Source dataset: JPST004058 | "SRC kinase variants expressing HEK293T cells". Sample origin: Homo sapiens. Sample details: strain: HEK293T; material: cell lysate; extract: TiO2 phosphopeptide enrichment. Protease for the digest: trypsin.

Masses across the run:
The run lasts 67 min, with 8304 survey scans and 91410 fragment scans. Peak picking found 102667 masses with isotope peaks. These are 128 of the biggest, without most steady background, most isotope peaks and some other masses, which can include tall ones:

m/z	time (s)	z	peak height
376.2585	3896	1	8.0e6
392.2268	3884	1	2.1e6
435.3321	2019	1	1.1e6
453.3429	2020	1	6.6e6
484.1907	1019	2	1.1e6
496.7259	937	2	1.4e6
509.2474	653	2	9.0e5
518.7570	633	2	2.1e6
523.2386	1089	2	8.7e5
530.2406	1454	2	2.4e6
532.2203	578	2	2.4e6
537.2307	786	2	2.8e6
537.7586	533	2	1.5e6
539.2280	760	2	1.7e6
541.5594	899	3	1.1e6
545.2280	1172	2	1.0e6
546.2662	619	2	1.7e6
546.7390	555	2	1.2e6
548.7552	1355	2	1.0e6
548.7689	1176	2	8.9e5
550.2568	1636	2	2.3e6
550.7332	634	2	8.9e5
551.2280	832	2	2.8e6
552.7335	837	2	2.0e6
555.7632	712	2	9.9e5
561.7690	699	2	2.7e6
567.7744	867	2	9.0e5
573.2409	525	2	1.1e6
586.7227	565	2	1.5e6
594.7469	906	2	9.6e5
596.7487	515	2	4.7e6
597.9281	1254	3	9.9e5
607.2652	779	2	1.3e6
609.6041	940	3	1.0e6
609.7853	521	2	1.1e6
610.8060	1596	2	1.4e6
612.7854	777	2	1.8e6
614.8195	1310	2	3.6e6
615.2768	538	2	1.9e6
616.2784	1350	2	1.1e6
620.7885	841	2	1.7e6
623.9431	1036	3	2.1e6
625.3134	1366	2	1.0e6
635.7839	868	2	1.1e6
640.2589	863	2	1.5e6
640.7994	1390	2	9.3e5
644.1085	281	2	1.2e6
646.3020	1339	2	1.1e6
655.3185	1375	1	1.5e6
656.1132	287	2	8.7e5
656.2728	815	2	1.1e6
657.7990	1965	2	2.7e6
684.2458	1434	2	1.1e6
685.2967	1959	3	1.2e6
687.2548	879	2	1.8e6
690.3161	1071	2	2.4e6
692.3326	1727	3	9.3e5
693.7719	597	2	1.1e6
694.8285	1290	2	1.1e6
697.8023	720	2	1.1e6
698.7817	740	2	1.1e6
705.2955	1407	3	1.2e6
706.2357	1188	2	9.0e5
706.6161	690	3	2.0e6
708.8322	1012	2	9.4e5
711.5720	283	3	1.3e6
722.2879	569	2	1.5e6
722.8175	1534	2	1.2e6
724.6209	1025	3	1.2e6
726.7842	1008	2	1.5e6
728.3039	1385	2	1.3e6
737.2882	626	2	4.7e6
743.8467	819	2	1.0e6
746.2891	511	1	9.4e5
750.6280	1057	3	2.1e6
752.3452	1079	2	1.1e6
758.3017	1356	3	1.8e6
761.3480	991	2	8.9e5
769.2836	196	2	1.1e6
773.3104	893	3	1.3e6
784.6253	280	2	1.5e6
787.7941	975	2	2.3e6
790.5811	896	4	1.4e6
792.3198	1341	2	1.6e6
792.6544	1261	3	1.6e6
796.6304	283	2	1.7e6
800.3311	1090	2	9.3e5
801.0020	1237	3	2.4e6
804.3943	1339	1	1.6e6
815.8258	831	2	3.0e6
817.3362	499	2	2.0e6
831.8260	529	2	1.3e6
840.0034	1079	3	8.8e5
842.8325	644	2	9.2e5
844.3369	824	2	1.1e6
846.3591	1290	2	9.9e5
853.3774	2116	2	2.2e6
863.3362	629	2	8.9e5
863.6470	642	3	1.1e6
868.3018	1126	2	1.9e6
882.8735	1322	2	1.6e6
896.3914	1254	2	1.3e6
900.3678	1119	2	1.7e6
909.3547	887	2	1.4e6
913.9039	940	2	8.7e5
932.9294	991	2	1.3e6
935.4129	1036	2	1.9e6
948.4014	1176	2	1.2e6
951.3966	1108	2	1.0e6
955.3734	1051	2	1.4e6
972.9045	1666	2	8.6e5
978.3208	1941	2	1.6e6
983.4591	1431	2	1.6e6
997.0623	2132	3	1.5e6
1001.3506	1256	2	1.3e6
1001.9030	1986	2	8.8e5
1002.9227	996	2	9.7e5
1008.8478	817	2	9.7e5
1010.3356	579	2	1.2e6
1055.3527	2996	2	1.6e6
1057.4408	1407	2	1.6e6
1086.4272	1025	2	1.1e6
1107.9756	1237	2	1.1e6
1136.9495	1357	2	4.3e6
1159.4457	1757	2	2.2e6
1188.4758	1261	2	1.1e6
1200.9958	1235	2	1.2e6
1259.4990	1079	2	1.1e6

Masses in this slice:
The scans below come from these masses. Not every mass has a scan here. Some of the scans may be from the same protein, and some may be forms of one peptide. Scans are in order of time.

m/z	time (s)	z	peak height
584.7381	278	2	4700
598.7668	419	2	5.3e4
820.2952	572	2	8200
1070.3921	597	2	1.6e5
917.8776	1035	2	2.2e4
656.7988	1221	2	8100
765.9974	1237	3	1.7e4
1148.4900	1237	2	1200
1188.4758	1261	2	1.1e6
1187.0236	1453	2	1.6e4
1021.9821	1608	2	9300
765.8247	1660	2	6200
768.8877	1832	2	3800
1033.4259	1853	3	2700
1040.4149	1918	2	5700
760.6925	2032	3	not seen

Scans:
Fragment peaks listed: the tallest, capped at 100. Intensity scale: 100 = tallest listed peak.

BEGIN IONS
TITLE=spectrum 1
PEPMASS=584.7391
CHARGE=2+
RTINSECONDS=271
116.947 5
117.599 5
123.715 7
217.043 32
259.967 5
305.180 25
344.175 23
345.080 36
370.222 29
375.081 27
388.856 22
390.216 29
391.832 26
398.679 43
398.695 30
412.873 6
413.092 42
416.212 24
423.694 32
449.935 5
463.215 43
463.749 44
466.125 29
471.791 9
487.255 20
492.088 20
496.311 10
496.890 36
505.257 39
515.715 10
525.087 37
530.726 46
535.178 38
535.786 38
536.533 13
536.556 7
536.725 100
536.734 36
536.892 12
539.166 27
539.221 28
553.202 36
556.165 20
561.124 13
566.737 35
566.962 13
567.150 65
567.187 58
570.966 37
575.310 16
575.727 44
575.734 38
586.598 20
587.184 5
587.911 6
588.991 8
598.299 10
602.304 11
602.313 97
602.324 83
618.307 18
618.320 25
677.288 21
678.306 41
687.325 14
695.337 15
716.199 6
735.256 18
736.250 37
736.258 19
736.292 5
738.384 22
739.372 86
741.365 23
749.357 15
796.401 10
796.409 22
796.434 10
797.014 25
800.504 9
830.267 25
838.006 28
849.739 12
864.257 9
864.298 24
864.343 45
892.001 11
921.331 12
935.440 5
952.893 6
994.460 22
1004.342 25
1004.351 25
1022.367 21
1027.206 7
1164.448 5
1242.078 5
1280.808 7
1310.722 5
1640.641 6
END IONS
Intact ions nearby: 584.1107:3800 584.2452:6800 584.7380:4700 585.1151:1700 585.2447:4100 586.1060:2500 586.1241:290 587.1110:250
Possible sequences:
1. Y(+79.97)EGHPAEGTK | confident, 99%
Source protein: YLP motif-containing protein 1 (YLPM1, P49750)
What each peak is: 305.180 -> y3, 345.080 -> a2, 398.695 -> y8^2, 416.212 -> y4-H2O, 463.215 -> y9^2, 487.255 -> y5-H2O, 505.257 -> y5, 539.166 -> a4, 567.150 -> b4, 575.734 -> precursor-H2O^2, 602.313 -> y6, 735.256 -> b6, 739.372 -> y7, 796.401 -> y8, 864.298 -> b7, 921.331 -> b8, 1004.351 -> b9-H2O, 1022.367 -> b9

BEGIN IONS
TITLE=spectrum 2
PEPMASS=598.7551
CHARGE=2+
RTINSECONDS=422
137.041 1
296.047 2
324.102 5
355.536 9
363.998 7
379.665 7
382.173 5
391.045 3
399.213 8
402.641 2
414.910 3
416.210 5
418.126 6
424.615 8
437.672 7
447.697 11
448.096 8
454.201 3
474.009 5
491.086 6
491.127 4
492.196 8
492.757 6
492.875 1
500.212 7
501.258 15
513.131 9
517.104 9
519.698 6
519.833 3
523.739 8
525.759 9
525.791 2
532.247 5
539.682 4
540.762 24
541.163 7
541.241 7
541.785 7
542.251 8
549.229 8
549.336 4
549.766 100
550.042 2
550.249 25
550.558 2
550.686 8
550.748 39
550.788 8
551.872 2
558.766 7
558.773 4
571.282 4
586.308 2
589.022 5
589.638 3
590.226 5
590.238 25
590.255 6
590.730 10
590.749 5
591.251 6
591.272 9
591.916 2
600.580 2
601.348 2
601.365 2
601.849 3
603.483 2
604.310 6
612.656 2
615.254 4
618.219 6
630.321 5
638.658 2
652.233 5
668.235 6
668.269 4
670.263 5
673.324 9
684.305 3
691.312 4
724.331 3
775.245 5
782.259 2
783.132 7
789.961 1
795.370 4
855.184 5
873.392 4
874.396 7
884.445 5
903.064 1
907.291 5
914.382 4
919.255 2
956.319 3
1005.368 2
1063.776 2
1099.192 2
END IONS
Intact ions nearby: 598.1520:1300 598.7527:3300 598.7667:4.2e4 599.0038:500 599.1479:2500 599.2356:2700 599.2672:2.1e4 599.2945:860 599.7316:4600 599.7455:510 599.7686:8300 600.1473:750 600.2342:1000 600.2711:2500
Possible sequences:
1. RS(+79.97)AEGSPGAER | fairly confident, 90%
Source protein: A-kinase anchor protein 5 (AKAP5, P24588)
What each peak is: 324.102 -> b2, 549.766 -> precursor-H3PO4^2, 590.238 -> precursor-NH3^2, 668.235 -> b6, 673.324 -> y7, 724.331 -> b8-H3PO4, 795.370 -> b9-H3PO4, 873.392 -> y9, 1005.368 -> b10-NH3

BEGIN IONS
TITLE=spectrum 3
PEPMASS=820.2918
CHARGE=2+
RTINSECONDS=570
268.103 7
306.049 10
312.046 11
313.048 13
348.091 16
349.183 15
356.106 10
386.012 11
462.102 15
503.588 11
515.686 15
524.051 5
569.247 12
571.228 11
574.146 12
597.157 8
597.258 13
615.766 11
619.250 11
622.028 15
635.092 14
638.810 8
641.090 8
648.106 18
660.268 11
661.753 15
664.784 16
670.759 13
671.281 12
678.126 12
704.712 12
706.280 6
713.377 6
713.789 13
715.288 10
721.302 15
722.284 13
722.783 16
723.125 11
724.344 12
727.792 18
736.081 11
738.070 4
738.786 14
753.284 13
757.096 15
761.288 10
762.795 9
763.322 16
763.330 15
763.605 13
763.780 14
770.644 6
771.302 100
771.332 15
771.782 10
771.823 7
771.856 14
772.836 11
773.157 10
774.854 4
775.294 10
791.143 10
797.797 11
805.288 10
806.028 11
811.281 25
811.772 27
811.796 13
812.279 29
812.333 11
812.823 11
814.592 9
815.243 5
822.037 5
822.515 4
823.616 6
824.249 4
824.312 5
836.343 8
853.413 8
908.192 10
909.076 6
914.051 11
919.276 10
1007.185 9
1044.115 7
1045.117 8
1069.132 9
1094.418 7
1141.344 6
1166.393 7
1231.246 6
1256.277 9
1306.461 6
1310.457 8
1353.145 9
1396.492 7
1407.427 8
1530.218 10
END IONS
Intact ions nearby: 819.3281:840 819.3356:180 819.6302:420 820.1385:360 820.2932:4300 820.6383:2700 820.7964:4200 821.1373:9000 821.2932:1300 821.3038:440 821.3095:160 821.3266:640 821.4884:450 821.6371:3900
Possible sequences:
1. DSDRYS(+79.97)DNEEDSK | doubtful, 35%
2. DS(+79.97)DRYSDNEEDSK | doubtful, 5%
Source protein: Lamina-associated polypeptide 2, isoforms beta/gamma (TMPO, P42167), if the peptide is right
What each peak is for the leading candidate: 619.250 -> b5-H2O, 661.753 -> y10^2, 706.280 -> b6-H3PO4, 713.789 -> y12-H3PO4^2, 721.302 -> y6, 771.302 -> precursor-H3PO4^2, 811.281 -> precursor-H2O^2, 811.772 -> precursor-NH3^2, 812.279 -> precursor-NH3^2 isotope, 836.343 -> y7, 919.276 -> b7, 1166.393 -> y9

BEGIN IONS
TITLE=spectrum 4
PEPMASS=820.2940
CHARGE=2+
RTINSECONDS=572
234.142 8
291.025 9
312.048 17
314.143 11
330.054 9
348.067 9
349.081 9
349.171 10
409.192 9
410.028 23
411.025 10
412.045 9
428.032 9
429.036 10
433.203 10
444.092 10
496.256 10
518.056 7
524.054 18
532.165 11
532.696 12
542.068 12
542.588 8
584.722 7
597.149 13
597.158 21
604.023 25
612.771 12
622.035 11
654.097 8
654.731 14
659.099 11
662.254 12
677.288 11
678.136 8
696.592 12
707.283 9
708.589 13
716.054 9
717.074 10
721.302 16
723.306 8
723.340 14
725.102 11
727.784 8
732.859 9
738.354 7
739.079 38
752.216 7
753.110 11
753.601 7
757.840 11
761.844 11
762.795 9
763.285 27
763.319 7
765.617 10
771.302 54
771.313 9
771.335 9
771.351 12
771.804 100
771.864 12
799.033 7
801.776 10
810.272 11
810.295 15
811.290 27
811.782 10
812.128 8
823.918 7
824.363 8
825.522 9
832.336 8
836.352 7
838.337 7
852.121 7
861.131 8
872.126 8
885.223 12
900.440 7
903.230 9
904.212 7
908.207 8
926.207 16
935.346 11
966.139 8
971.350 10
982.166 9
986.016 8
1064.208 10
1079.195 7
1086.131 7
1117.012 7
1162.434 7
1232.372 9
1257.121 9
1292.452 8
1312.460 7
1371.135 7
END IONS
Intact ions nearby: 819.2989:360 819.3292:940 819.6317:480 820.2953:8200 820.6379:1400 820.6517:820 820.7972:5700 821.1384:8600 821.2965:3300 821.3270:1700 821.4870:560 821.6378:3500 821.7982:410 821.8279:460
Possible sequences:
1. DSDRYS(+79.97)DNEEDSK | tentative, 45%
2. DS(+79.97)DRYSDNEEDSK | doubtful, 30%
Source protein: Lamina-associated polypeptide 2, isoforms beta/gamma (TMPO, P42167), if the peptide is right
What each peak is for the leading candidate: 234.142 -> y2, 349.171 -> y3, 532.696 -> b9-H3PO4^2, 612.771 -> y10-H3PO4^2, 654.731 -> b11-H3PO4^2, 721.302 -> y6, 771.302 -> precursor-H3PO4^2, 811.290 -> precursor-H2O^2, 811.782 -> precursor-NH3^2, 935.346 -> b8-H3PO4

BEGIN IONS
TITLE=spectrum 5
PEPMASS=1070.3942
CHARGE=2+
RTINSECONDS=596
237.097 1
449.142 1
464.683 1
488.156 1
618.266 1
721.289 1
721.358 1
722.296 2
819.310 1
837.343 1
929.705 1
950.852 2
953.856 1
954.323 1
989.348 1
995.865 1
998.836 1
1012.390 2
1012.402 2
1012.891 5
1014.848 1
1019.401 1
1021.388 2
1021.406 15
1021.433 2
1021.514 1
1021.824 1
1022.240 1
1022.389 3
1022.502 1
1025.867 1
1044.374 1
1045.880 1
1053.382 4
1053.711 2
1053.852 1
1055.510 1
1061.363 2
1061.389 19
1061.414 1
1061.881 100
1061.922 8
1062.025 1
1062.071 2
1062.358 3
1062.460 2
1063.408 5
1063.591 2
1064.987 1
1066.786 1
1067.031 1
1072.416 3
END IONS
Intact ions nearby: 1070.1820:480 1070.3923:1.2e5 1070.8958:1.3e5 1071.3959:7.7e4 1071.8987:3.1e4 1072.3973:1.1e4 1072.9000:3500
Possible sequences:
1. QNGS(+79.97)NDSDRYSDNEEDSK | doubtful, 15%
2. QNGSNDSDRY(+79.97)SDNEEDSK | doubtful, 15%
3. QNGSNDSDRYS(+79.97)DNEEDSK | doubtful, 15%
4. QNGSNDS(+79.97)DRYSDNEEDSK | doubtful, 10%
Source protein: Lamina-associated polypeptide 2, isoforms beta/gamma (TMPO, P42167), if the peptide is right
What each peak is for the leading candidate: 721.289 -> y6, 819.310 -> y7-NH3, 837.343 -> y14^2, 1021.406 -> precursor-H3PO4^2, 1061.389 -> precursor-H2O^2, 1061.881 -> precursor-NH3^2

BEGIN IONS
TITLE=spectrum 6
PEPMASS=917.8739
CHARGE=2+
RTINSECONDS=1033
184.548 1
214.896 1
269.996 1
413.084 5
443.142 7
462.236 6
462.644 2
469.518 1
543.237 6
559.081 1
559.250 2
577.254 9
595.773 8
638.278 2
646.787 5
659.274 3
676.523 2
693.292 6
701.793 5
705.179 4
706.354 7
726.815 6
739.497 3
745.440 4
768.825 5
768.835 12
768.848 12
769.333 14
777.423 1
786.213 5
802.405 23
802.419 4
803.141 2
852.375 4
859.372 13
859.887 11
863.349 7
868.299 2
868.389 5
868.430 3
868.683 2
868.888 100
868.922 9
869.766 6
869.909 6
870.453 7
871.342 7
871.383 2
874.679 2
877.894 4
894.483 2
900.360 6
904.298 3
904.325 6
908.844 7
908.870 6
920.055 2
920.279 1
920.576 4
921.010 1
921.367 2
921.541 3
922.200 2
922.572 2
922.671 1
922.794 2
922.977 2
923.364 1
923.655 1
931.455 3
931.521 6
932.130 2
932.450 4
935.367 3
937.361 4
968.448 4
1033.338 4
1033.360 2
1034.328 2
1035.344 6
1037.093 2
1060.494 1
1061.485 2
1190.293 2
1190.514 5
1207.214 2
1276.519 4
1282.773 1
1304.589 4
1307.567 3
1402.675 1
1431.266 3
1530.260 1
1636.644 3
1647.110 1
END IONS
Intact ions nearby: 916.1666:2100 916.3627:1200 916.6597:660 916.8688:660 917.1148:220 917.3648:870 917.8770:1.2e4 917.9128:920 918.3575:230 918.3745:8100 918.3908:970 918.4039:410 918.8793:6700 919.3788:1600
Possible sequences:
1. TVYS(+79.97)DEEEPKDESAR | tentative, 40%
Source protein: Membrane-associated progesterone receptor component 1 (PGRMC1, O00264), if the peptide is right
What each peak is: 462.236 -> y4, 559.250 -> y5-H2O, 577.254 -> y5, 638.278 -> b11-H3PO4^2, 768.825 -> y13-H3PO4^2, 802.405 -> y7, 868.888 -> precursor-H3PO4^2, 904.298 -> b7, 908.870 -> precursor-H2O^2, 931.455 -> y8, 935.367 -> b8-H3PO4, 1033.338 -> b8, 1060.494 -> y9

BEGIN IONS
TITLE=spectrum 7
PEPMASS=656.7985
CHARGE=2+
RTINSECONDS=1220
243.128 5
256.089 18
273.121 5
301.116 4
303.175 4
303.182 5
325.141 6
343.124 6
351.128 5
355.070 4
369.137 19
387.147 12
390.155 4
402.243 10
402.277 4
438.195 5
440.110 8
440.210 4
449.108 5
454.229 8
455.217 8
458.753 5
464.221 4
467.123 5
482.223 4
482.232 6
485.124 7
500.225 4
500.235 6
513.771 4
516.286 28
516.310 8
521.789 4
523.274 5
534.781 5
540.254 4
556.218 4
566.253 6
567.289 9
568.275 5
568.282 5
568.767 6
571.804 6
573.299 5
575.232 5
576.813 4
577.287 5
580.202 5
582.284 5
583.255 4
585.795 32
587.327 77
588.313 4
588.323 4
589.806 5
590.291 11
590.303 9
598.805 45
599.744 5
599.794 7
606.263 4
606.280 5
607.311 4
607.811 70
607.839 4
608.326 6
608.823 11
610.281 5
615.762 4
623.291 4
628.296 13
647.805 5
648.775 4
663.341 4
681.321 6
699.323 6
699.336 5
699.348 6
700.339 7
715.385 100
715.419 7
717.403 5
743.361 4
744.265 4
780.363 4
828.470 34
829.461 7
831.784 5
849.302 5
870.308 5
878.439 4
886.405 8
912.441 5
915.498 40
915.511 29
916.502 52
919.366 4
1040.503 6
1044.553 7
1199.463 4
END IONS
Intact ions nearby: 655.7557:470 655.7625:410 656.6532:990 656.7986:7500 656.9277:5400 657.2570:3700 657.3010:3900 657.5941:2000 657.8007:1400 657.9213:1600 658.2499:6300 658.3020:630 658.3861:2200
Possible sequences:
1. S(+79.97)TESLQANVQR | fairly confident, 85%
2. ST(+79.97)ESLQANVQR | doubtful, 10%
Source protein: Large ribosomal subunit protein eL13 (RPL13, P26373)
What each peak is for the leading candidate: 303.175 -> y2, 387.147 -> b4-H3PO4, 402.243 -> y3, 467.123 -> b4-H2O, 485.124 -> b4, 500.235 -> b5-H3PO4, 513.771 -> y9-H2O^2, 516.286 -> y4, 573.299 -> y10^2, 580.202 -> b5-H2O, 587.327 -> y5, 607.811 -> precursor-H3PO4^2, 628.296 -> b6-H3PO4, 647.805 -> precursor-H2O^2, 699.336 -> b7-H3PO4, 715.385 -> y6, 828.470 -> y7, 912.441 -> b9-H3PO4, 915.498 -> y8, 1040.503 -> b10-H3PO4, 1044.553 -> y9

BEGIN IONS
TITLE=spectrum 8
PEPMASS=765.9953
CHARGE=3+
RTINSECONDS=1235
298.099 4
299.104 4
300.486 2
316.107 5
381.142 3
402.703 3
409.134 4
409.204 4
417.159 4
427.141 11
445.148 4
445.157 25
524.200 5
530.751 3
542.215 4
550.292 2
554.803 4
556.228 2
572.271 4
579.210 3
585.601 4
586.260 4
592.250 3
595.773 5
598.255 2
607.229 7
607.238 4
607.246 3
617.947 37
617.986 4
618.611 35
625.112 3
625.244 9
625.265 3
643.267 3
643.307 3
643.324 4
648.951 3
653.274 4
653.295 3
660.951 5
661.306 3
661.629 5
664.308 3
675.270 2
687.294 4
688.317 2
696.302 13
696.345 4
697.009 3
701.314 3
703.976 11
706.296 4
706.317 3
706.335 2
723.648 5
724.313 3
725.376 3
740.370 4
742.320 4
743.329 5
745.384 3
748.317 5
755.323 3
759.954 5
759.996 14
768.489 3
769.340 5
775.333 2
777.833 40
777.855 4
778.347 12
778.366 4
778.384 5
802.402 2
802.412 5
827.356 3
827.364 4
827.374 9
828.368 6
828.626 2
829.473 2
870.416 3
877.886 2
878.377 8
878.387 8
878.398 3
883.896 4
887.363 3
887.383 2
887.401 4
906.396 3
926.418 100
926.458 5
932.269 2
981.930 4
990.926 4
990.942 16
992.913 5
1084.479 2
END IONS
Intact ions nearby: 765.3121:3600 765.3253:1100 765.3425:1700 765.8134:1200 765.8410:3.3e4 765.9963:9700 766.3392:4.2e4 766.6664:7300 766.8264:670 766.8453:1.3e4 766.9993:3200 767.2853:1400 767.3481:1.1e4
Possible sequences:
1. EGEEPTVYSDEEEPKDESAR | fairly confident, 90%
Source protein: Membrane-associated progesterone receptor component 1 (PGRMC1, O00264)
What each peak is: 298.099 -> b3-H2O, 417.159 -> a4, 427.141 -> b4-H2O, 445.157 -> b4, 524.200 -> b5-H2O, 530.751 -> y9^2, 542.215 -> b5, 586.260 -> y10-H2O^2, 625.244 -> b6-H2O, 643.267 -> b6, 687.294 -> y12-H2O^2, 688.317 -> y6-NH3, 696.302 -> y12^2, 703.976 -> y18^3, 724.313 -> b7-H2O, 742.320 -> b7, 759.996 -> precursor-H2O^3, 777.833 -> y13^2, 802.402 -> y7, 827.364 -> y14^2, 877.886 -> y15^2, 887.383 -> b8-H2O, 926.418 -> y16^2, 981.930 -> y17-H2O^2, 990.942 -> y17^2

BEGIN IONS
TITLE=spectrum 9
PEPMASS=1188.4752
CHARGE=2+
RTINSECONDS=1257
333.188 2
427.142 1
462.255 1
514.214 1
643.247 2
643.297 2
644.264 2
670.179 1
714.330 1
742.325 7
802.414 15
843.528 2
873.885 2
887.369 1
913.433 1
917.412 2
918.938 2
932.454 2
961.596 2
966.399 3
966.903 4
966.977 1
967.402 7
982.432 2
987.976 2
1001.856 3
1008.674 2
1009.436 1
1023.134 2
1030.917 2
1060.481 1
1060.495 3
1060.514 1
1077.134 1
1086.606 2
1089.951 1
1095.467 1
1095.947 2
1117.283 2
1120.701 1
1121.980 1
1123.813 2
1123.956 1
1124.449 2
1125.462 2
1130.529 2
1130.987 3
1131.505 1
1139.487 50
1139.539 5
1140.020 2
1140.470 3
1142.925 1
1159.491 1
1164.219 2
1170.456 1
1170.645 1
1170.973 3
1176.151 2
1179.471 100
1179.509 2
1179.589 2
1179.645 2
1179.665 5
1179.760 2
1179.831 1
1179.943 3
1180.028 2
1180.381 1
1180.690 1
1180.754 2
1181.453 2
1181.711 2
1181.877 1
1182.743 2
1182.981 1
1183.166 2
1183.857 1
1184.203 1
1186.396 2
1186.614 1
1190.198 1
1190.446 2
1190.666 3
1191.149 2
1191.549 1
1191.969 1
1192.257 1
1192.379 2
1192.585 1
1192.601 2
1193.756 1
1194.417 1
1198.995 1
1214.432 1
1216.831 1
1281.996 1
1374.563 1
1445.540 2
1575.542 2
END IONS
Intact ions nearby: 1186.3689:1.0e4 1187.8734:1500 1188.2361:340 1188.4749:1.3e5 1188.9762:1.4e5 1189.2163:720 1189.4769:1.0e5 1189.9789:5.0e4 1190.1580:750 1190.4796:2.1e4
Compared with scan 8, this peptide measures about 79.97 Da heavier. Shared peaks include scan 8's b7 and y7. Moved by the same mass, divided by the ion's charge: that scan's y16^2 to 966.399, y17^2 to 1030.917.
Possible sequences:
1. EGEEPTVYS(+79.97)DEEEPKDESAR | tentative, 55%
2. EGEEPTVY(+79.97)SDEEEPKDESAR | doubtful, 30%
Source protein: Membrane-associated progesterone receptor component 1 (PGRMC1, O00264)
What each peak is for the leading candidate: 333.188 -> y3, 427.142 -> b4-H2O, 643.247 -> b6, 644.264 -> y11-NH3^2, 714.330 -> a7, 742.325 -> b7, 802.414 -> y7, 887.369 -> b8-H2O, 913.433 -> y8-H2O, 917.412 -> y16-H3PO4^2, 966.399 -> y16^2, 966.903 -> y16^2 isotope, 967.402 -> y16^2 2nd isotope, 1030.917 -> y17^2, 1060.495 -> y9, 1123.956 -> y19^2, 1124.449 -> y19^2 isotope, 1139.487 -> precursor-H3PO4^2, 1179.471 -> precursor-H2O^2, 1179.943 -> precursor-NH3^2

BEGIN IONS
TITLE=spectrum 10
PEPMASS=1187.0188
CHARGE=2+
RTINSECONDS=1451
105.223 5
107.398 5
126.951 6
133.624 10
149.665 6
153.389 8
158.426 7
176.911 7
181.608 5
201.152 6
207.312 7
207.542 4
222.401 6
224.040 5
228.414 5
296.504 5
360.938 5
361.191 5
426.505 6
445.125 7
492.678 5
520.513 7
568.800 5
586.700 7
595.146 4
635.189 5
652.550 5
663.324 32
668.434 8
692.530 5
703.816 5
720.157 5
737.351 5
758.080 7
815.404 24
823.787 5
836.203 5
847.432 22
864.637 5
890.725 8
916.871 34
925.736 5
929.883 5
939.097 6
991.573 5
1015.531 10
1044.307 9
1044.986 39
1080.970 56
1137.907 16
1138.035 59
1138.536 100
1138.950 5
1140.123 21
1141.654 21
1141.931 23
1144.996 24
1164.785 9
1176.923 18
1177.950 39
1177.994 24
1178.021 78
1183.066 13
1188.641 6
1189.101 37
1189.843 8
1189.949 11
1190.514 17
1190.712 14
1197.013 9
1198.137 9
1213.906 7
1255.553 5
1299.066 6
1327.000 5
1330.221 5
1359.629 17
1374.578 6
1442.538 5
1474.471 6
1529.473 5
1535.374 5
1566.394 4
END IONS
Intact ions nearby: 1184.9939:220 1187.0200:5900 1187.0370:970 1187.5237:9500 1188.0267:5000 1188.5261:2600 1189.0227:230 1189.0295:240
Possible sequences:
1. RQDSDLVQC(+57.02)GVTS(+79.97)PSSAEATGK | doubtful, 35%
2. RQDSDLVQC(+57.02)GVTSPS(+79.97)SAEATGK | doubtful, 20%
Source protein: Chromobox protein homolog 8 (CBX8, Q9HC52), if the peptide is right
What each peak is for the leading candidate: 663.324 -> y7, 847.432 -> y9, 1138.035 -> precursor-H3PO4^2, 1138.536 -> precursor-H3PO4^2 isotope, 1178.021 -> precursor-H2O^2, 1359.629 -> b12

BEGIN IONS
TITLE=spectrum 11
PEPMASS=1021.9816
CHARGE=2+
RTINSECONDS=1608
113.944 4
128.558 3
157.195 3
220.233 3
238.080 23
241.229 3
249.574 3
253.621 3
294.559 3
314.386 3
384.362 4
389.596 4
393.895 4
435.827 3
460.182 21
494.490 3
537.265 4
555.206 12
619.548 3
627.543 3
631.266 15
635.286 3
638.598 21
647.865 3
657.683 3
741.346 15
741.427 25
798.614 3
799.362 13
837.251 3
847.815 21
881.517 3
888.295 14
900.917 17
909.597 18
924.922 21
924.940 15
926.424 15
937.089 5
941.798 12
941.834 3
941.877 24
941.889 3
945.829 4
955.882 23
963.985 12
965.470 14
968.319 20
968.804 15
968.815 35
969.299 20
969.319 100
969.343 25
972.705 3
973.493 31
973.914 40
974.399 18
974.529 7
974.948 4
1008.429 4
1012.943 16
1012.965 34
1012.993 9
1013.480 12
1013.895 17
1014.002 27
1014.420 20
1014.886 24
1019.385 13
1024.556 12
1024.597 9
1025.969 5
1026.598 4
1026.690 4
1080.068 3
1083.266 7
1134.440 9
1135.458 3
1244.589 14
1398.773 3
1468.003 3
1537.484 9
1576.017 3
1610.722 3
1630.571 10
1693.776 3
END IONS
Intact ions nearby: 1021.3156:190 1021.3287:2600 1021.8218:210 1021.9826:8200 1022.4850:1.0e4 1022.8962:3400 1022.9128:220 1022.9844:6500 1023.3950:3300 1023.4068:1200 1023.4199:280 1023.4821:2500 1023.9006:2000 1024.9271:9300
Possible sequences:
1. EESREPAPAS(+79.97)PAPAGVEIR | tentative, 60%
Source protein: Isoform LCRMP-4 of Dihydropyrimidinase-related protein 3 (DPYSL3, Q14195-2), if the peptide is right
What each peak is: 631.266 -> b5, 741.427 -> y7, 799.362 -> b7, 926.424 -> b18-NH3^2, 1012.965 -> precursor-H2O^2, 1013.480 -> precursor-NH3^2, 1134.440 -> b10, 1244.589 -> y12

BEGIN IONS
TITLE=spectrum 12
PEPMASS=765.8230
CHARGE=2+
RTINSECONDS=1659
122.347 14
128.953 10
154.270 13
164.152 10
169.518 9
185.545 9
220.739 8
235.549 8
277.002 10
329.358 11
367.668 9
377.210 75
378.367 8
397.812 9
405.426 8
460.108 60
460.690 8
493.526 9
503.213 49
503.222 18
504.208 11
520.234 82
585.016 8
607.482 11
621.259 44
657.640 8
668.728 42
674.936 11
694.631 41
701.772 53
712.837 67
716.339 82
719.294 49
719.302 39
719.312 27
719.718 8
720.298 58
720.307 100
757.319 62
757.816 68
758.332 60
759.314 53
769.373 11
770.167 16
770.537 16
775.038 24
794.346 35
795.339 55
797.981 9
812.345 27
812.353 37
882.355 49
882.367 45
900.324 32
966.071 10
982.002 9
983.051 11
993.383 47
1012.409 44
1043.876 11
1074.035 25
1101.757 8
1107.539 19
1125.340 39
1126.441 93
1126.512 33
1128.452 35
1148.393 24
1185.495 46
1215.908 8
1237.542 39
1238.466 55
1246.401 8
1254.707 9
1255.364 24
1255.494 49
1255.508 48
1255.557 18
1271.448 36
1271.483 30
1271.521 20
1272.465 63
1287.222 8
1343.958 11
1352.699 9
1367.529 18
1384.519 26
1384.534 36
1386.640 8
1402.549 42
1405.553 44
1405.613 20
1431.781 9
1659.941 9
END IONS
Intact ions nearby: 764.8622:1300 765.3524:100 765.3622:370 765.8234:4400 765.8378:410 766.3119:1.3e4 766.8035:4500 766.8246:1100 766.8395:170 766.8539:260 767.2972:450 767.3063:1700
Possible sequences:
1. KFEDEYSEY(+79.97)LK | confident, 98%
Source protein: Peptidyl-prolyl cis-trans isomerase-like 3 (PPIL3, Q9H2H8)
What each peak is: 503.213 -> b4-NH3, 503.222 -> y3, 520.234 -> b4, 701.772 -> y10^2, 719.302 -> y5, 757.319 -> precursor-NH3^2, 757.816 -> precursor-NH3^2 isotope, 794.346 -> b6-H2O, 812.345 -> b6, 882.355 -> b7-NH3, 882.367 -> y6, 993.383 -> y7-H2O, 1126.441 -> y8, 1238.466 -> y9-NH3, 1255.494 -> y9, 1271.448 -> b9, 1367.529 -> b10-NH3, 1384.534 -> b10, 1402.549 -> y10

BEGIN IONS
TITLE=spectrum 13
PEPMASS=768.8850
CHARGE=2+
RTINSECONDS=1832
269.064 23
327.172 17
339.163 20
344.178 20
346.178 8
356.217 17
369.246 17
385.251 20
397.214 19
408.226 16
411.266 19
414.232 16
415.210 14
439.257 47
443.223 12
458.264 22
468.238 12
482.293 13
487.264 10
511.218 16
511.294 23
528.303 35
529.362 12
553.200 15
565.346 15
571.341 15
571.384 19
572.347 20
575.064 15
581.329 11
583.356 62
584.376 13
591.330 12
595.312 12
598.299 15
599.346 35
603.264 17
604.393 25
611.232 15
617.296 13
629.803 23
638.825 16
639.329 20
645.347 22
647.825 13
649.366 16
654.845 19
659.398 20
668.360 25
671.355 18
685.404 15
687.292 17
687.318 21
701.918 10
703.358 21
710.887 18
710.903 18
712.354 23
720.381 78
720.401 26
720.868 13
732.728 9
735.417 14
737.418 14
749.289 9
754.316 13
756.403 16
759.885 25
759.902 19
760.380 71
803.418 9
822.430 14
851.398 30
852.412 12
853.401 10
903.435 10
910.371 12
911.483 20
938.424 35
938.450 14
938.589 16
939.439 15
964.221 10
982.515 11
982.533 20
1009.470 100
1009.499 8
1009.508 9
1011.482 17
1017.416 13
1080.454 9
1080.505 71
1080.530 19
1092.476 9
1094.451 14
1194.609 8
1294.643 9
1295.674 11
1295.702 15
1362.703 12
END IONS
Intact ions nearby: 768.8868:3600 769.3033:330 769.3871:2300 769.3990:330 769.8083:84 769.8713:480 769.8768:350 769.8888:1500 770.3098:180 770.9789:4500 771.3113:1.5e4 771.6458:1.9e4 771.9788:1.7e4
Possible sequences:
1. IETIAASST(+79.97)PTPIR | tentative, 60%
2. IETIAASS(+79.97)TPTPIR | doubtful, 35%
Source protein: Arf-GAP with GTPase, ANK repeat and PH domain-containing protein 3 (AGAP3, Q96P47)
What each peak is for the leading candidate: 344.178 -> b3, 385.251 -> y3, 439.257 -> b4-H2O, 528.303 -> b5, 565.346 -> y5-H2O, 571.341 -> a6, 581.329 -> b6-H2O, 583.356 -> y5, 599.346 -> b6, 638.825 -> y12-H2O^2, 639.329 -> y12-H2O^2 isotope, 647.825 -> y12^2, 668.360 -> b7-H2O, 712.354 -> y13^2, 759.885 -> precursor-H2O^2, 760.380 -> precursor-NH3^2, 851.398 -> y7, 911.483 -> y9-H3PO4, 938.424 -> y8, 982.533 -> y10-H3PO4, 1009.470 -> y9, 1080.505 -> y10, 1294.643 -> y12

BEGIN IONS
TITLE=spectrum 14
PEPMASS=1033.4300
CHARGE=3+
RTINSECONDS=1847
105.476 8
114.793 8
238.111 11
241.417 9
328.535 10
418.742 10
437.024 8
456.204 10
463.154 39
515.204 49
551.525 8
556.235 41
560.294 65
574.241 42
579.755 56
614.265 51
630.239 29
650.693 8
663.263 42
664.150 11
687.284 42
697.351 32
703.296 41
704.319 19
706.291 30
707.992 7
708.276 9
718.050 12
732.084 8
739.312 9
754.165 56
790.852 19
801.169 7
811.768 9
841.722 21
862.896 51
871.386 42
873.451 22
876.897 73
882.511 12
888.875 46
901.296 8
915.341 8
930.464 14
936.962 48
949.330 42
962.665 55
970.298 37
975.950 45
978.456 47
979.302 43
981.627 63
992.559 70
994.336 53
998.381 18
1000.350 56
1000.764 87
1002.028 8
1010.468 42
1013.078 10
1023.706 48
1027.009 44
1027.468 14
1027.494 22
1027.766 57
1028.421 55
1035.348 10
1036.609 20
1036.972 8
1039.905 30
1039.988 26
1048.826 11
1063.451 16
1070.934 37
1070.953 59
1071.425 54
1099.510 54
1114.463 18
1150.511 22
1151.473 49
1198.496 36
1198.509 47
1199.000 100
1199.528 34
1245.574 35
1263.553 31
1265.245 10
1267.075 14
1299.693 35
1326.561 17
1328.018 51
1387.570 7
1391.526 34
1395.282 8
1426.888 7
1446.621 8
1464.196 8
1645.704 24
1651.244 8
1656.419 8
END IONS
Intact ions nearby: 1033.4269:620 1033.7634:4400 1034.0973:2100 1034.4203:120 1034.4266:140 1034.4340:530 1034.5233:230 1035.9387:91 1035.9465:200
Possible sequences:
1. TSADAQEPASPVVS(+79.97)PQQS(+79.97)PPTS(+79.97)PHTWR | tentative, 45%
2. TSADAQEPASPVVS(+79.97)PQQS(+79.97)PPTSPHT(+79.97)WR | doubtful, 5%
Source protein: RalBP1-associated Eps domain-containing protein 1 (REPS1, Q96D71), if the peptide is right
What each peak is for the leading candidate: 556.235 -> b6-H2O, 574.241 -> b6, 579.755 -> y9^2, 614.265 -> y10-H3PO4^2, 663.263 -> y10^2, 703.296 -> b7, 790.852 -> y13-H3PO4^2, 871.386 -> b9, 1000.764 -> precursor-H3PO4^3, 1027.766 -> precursor-NH3^3, 1070.934 -> y17^2, 1114.463 -> y18^2, 1198.496 -> y20^2, 1199.000 -> y20^2 isotope, 1446.621 -> y25-H2O^2, 1645.704 -> b16

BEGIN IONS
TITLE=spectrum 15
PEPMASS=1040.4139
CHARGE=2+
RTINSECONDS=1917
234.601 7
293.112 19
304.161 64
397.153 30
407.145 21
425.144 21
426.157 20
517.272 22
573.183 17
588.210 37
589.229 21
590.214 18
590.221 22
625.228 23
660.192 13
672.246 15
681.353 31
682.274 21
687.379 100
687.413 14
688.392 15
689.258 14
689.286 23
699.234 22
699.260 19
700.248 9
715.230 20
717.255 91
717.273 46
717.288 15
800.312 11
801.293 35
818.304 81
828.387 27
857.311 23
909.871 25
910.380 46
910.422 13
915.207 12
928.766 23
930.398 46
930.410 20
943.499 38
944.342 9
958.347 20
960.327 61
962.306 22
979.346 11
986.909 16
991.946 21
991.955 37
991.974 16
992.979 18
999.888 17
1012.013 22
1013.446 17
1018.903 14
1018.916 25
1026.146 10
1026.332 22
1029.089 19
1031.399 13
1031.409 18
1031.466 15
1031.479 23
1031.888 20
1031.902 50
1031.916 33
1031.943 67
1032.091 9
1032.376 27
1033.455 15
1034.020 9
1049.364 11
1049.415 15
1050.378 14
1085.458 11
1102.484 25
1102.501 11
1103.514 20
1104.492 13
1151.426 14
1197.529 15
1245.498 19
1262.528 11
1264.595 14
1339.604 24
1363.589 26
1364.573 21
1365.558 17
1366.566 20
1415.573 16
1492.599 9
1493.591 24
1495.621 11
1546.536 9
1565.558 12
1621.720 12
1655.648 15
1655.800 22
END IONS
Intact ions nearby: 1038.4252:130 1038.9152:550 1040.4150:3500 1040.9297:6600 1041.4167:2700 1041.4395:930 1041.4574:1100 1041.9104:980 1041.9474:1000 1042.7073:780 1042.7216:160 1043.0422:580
Possible sequences:
1. C(+57.02)TYYETC(+57.02)ATY(+79.97)GLNVER | confident, 99%
Source protein: Arf-GAP with GTPase, ANK repeat and PH domain-containing protein 3 (AGAP3, Q96P47) (or a close relative)
What each peak is: 304.161 -> y2, 397.153 -> a3, 407.145 -> b3-H2O, 425.144 -> b3, 517.272 -> y4, 588.210 -> b4, 687.379 -> y6, 689.258 -> a5, 699.234 -> b5-H2O, 717.255 -> b5, 818.304 -> b6, 909.871 -> y14^2, 910.380 -> y14^2 isotope, 930.410 -> y7, 960.327 -> b7-H2O, 1013.446 -> y8-H2O, 1031.409 -> precursor-H2O^2, 1031.466 -> y8, 1031.902 -> precursor-NH3^2, 1049.364 -> b8, 1085.458 -> y9-NH3, 1102.501 -> y9, 1245.498 -> y10-NH3, 1262.528 -> y10, 1363.589 -> y11, 1492.599 -> y12, 1655.648 -> y13

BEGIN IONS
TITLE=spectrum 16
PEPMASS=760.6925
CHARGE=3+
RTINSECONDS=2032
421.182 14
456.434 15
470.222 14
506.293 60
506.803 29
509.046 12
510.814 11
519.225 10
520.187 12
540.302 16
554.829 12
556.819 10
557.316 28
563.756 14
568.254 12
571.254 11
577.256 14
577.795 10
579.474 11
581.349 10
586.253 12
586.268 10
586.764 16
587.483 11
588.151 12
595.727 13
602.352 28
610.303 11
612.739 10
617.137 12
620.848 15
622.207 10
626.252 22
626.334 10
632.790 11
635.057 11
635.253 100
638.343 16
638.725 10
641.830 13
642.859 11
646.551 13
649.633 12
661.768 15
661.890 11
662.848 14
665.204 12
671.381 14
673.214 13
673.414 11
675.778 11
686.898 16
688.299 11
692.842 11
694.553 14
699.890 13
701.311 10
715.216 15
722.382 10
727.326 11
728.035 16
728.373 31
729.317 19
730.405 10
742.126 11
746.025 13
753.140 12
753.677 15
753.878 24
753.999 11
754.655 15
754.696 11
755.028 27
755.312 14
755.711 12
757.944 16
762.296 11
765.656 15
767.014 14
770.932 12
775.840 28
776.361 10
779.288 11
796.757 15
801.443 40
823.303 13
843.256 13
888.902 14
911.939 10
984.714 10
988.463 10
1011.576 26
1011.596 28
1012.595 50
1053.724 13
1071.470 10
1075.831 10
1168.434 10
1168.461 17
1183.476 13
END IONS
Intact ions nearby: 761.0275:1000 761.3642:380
Possible sequences:
1. KDPESSGS(+79.97)ATQTPLAQDINIK | leaning, 65%
2. KDPESSGSAT(+79.97)QTPLAQDINIK | doubtful, 10%
3. KDPES(+79.97)SGSATQTPLAQDINIK | doubtful, 10%
4. KDPESS(+79.97)GSATQTPLAQDINIK | doubtful, 5%
Source protein: Mastermind-like protein 1 (MAML1, Q92585)
What each peak is for the leading candidate: 421.182 -> b9-H3PO4^2, 470.222 -> b4, 506.293 -> y9^2, 556.819 -> y10^2, 586.268 -> b12-H3PO4^2, 602.352 -> y5, 620.848 -> y11^2, 626.252 -> b12-H2O^2, 635.253 -> b12^2, 662.848 -> y12-NH3^2, 671.381 -> y12^2, 701.311 -> b7, 728.035 -> precursor-H3PO4^3, 728.373 -> precursor-H3PO4^3 isotope, 730.405 -> y6, 754.696 -> precursor-H2O^3, 755.028 -> precursor-NH3^3, 775.840 -> b15^2, 801.443 -> y7, 1011.576 -> y9, 1168.461 -> b11

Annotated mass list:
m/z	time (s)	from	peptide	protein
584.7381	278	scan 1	Y(+79.97)EGHPAEGTK	YLPM1
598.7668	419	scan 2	RS(+79.97)AEGSPGAER	AKAP5
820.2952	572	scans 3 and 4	DSDRYS(+79.97)DNEEDSK (only a guess)	TMPO, if the peptide is right
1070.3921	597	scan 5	QNGS(+79.97)NDSDRYSDNEEDSK (only a guess)	TMPO, if the peptide is right
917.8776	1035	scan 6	TVYS(+79.97)DEEEPKDESAR (only a guess)	PGRMC1, if the peptide is right
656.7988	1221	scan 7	S(+79.97)TESLQANVQR (site uncertain)	RPL13
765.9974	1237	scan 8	EGEEPTVYSDEEEPKDESAR	PGRMC1
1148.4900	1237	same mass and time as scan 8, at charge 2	EGEEPTVYSDEEEPKDESAR	PGRMC1
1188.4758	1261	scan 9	EGEEPTVYS(+79.97)DEEEPKDESAR (site uncertain)	PGRMC1
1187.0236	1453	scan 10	RQDSDLVQC(+57.02)GVTS(+79.97)PSSAEATGK (only a guess)	CBX8, if the peptide is right
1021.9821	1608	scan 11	EESREPAPAS(+79.97)PAPAGVEIR (uncertain)	DPYSL3, if the peptide is right
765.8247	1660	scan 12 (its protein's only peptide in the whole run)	KFEDEYSEY(+79.97)LK	PPIL3 (rests on one peptide)
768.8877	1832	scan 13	IETIAASST(+79.97)PTPIR (site uncertain)	AGAP3
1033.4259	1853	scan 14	TSADAQEPASPVVS(+79.97)PQQS(+79.97)PPTS(+79.97)PHTWR (only a guess)	REPS1, if the peptide is right
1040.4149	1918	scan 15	C(+57.02)TYYETC(+57.02)ATY(+79.97)GLNVER	AGAP3 (or a close relative)
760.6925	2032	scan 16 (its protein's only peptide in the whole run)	KDPESSGS(+79.97)ATQTPLAQDINIK (site uncertain)	MAML1 (rests on one peptide)

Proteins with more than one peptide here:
- Scans 13 and 15: 2 peptides of Arf-GAP with GTPase, ANK repeat and PH domain-containing protein 3 (AGAP3, Q96P47). These scans cover residues 225-240 and 316-329 of its 875 residues. 1 of the peptides could also come from a close relative.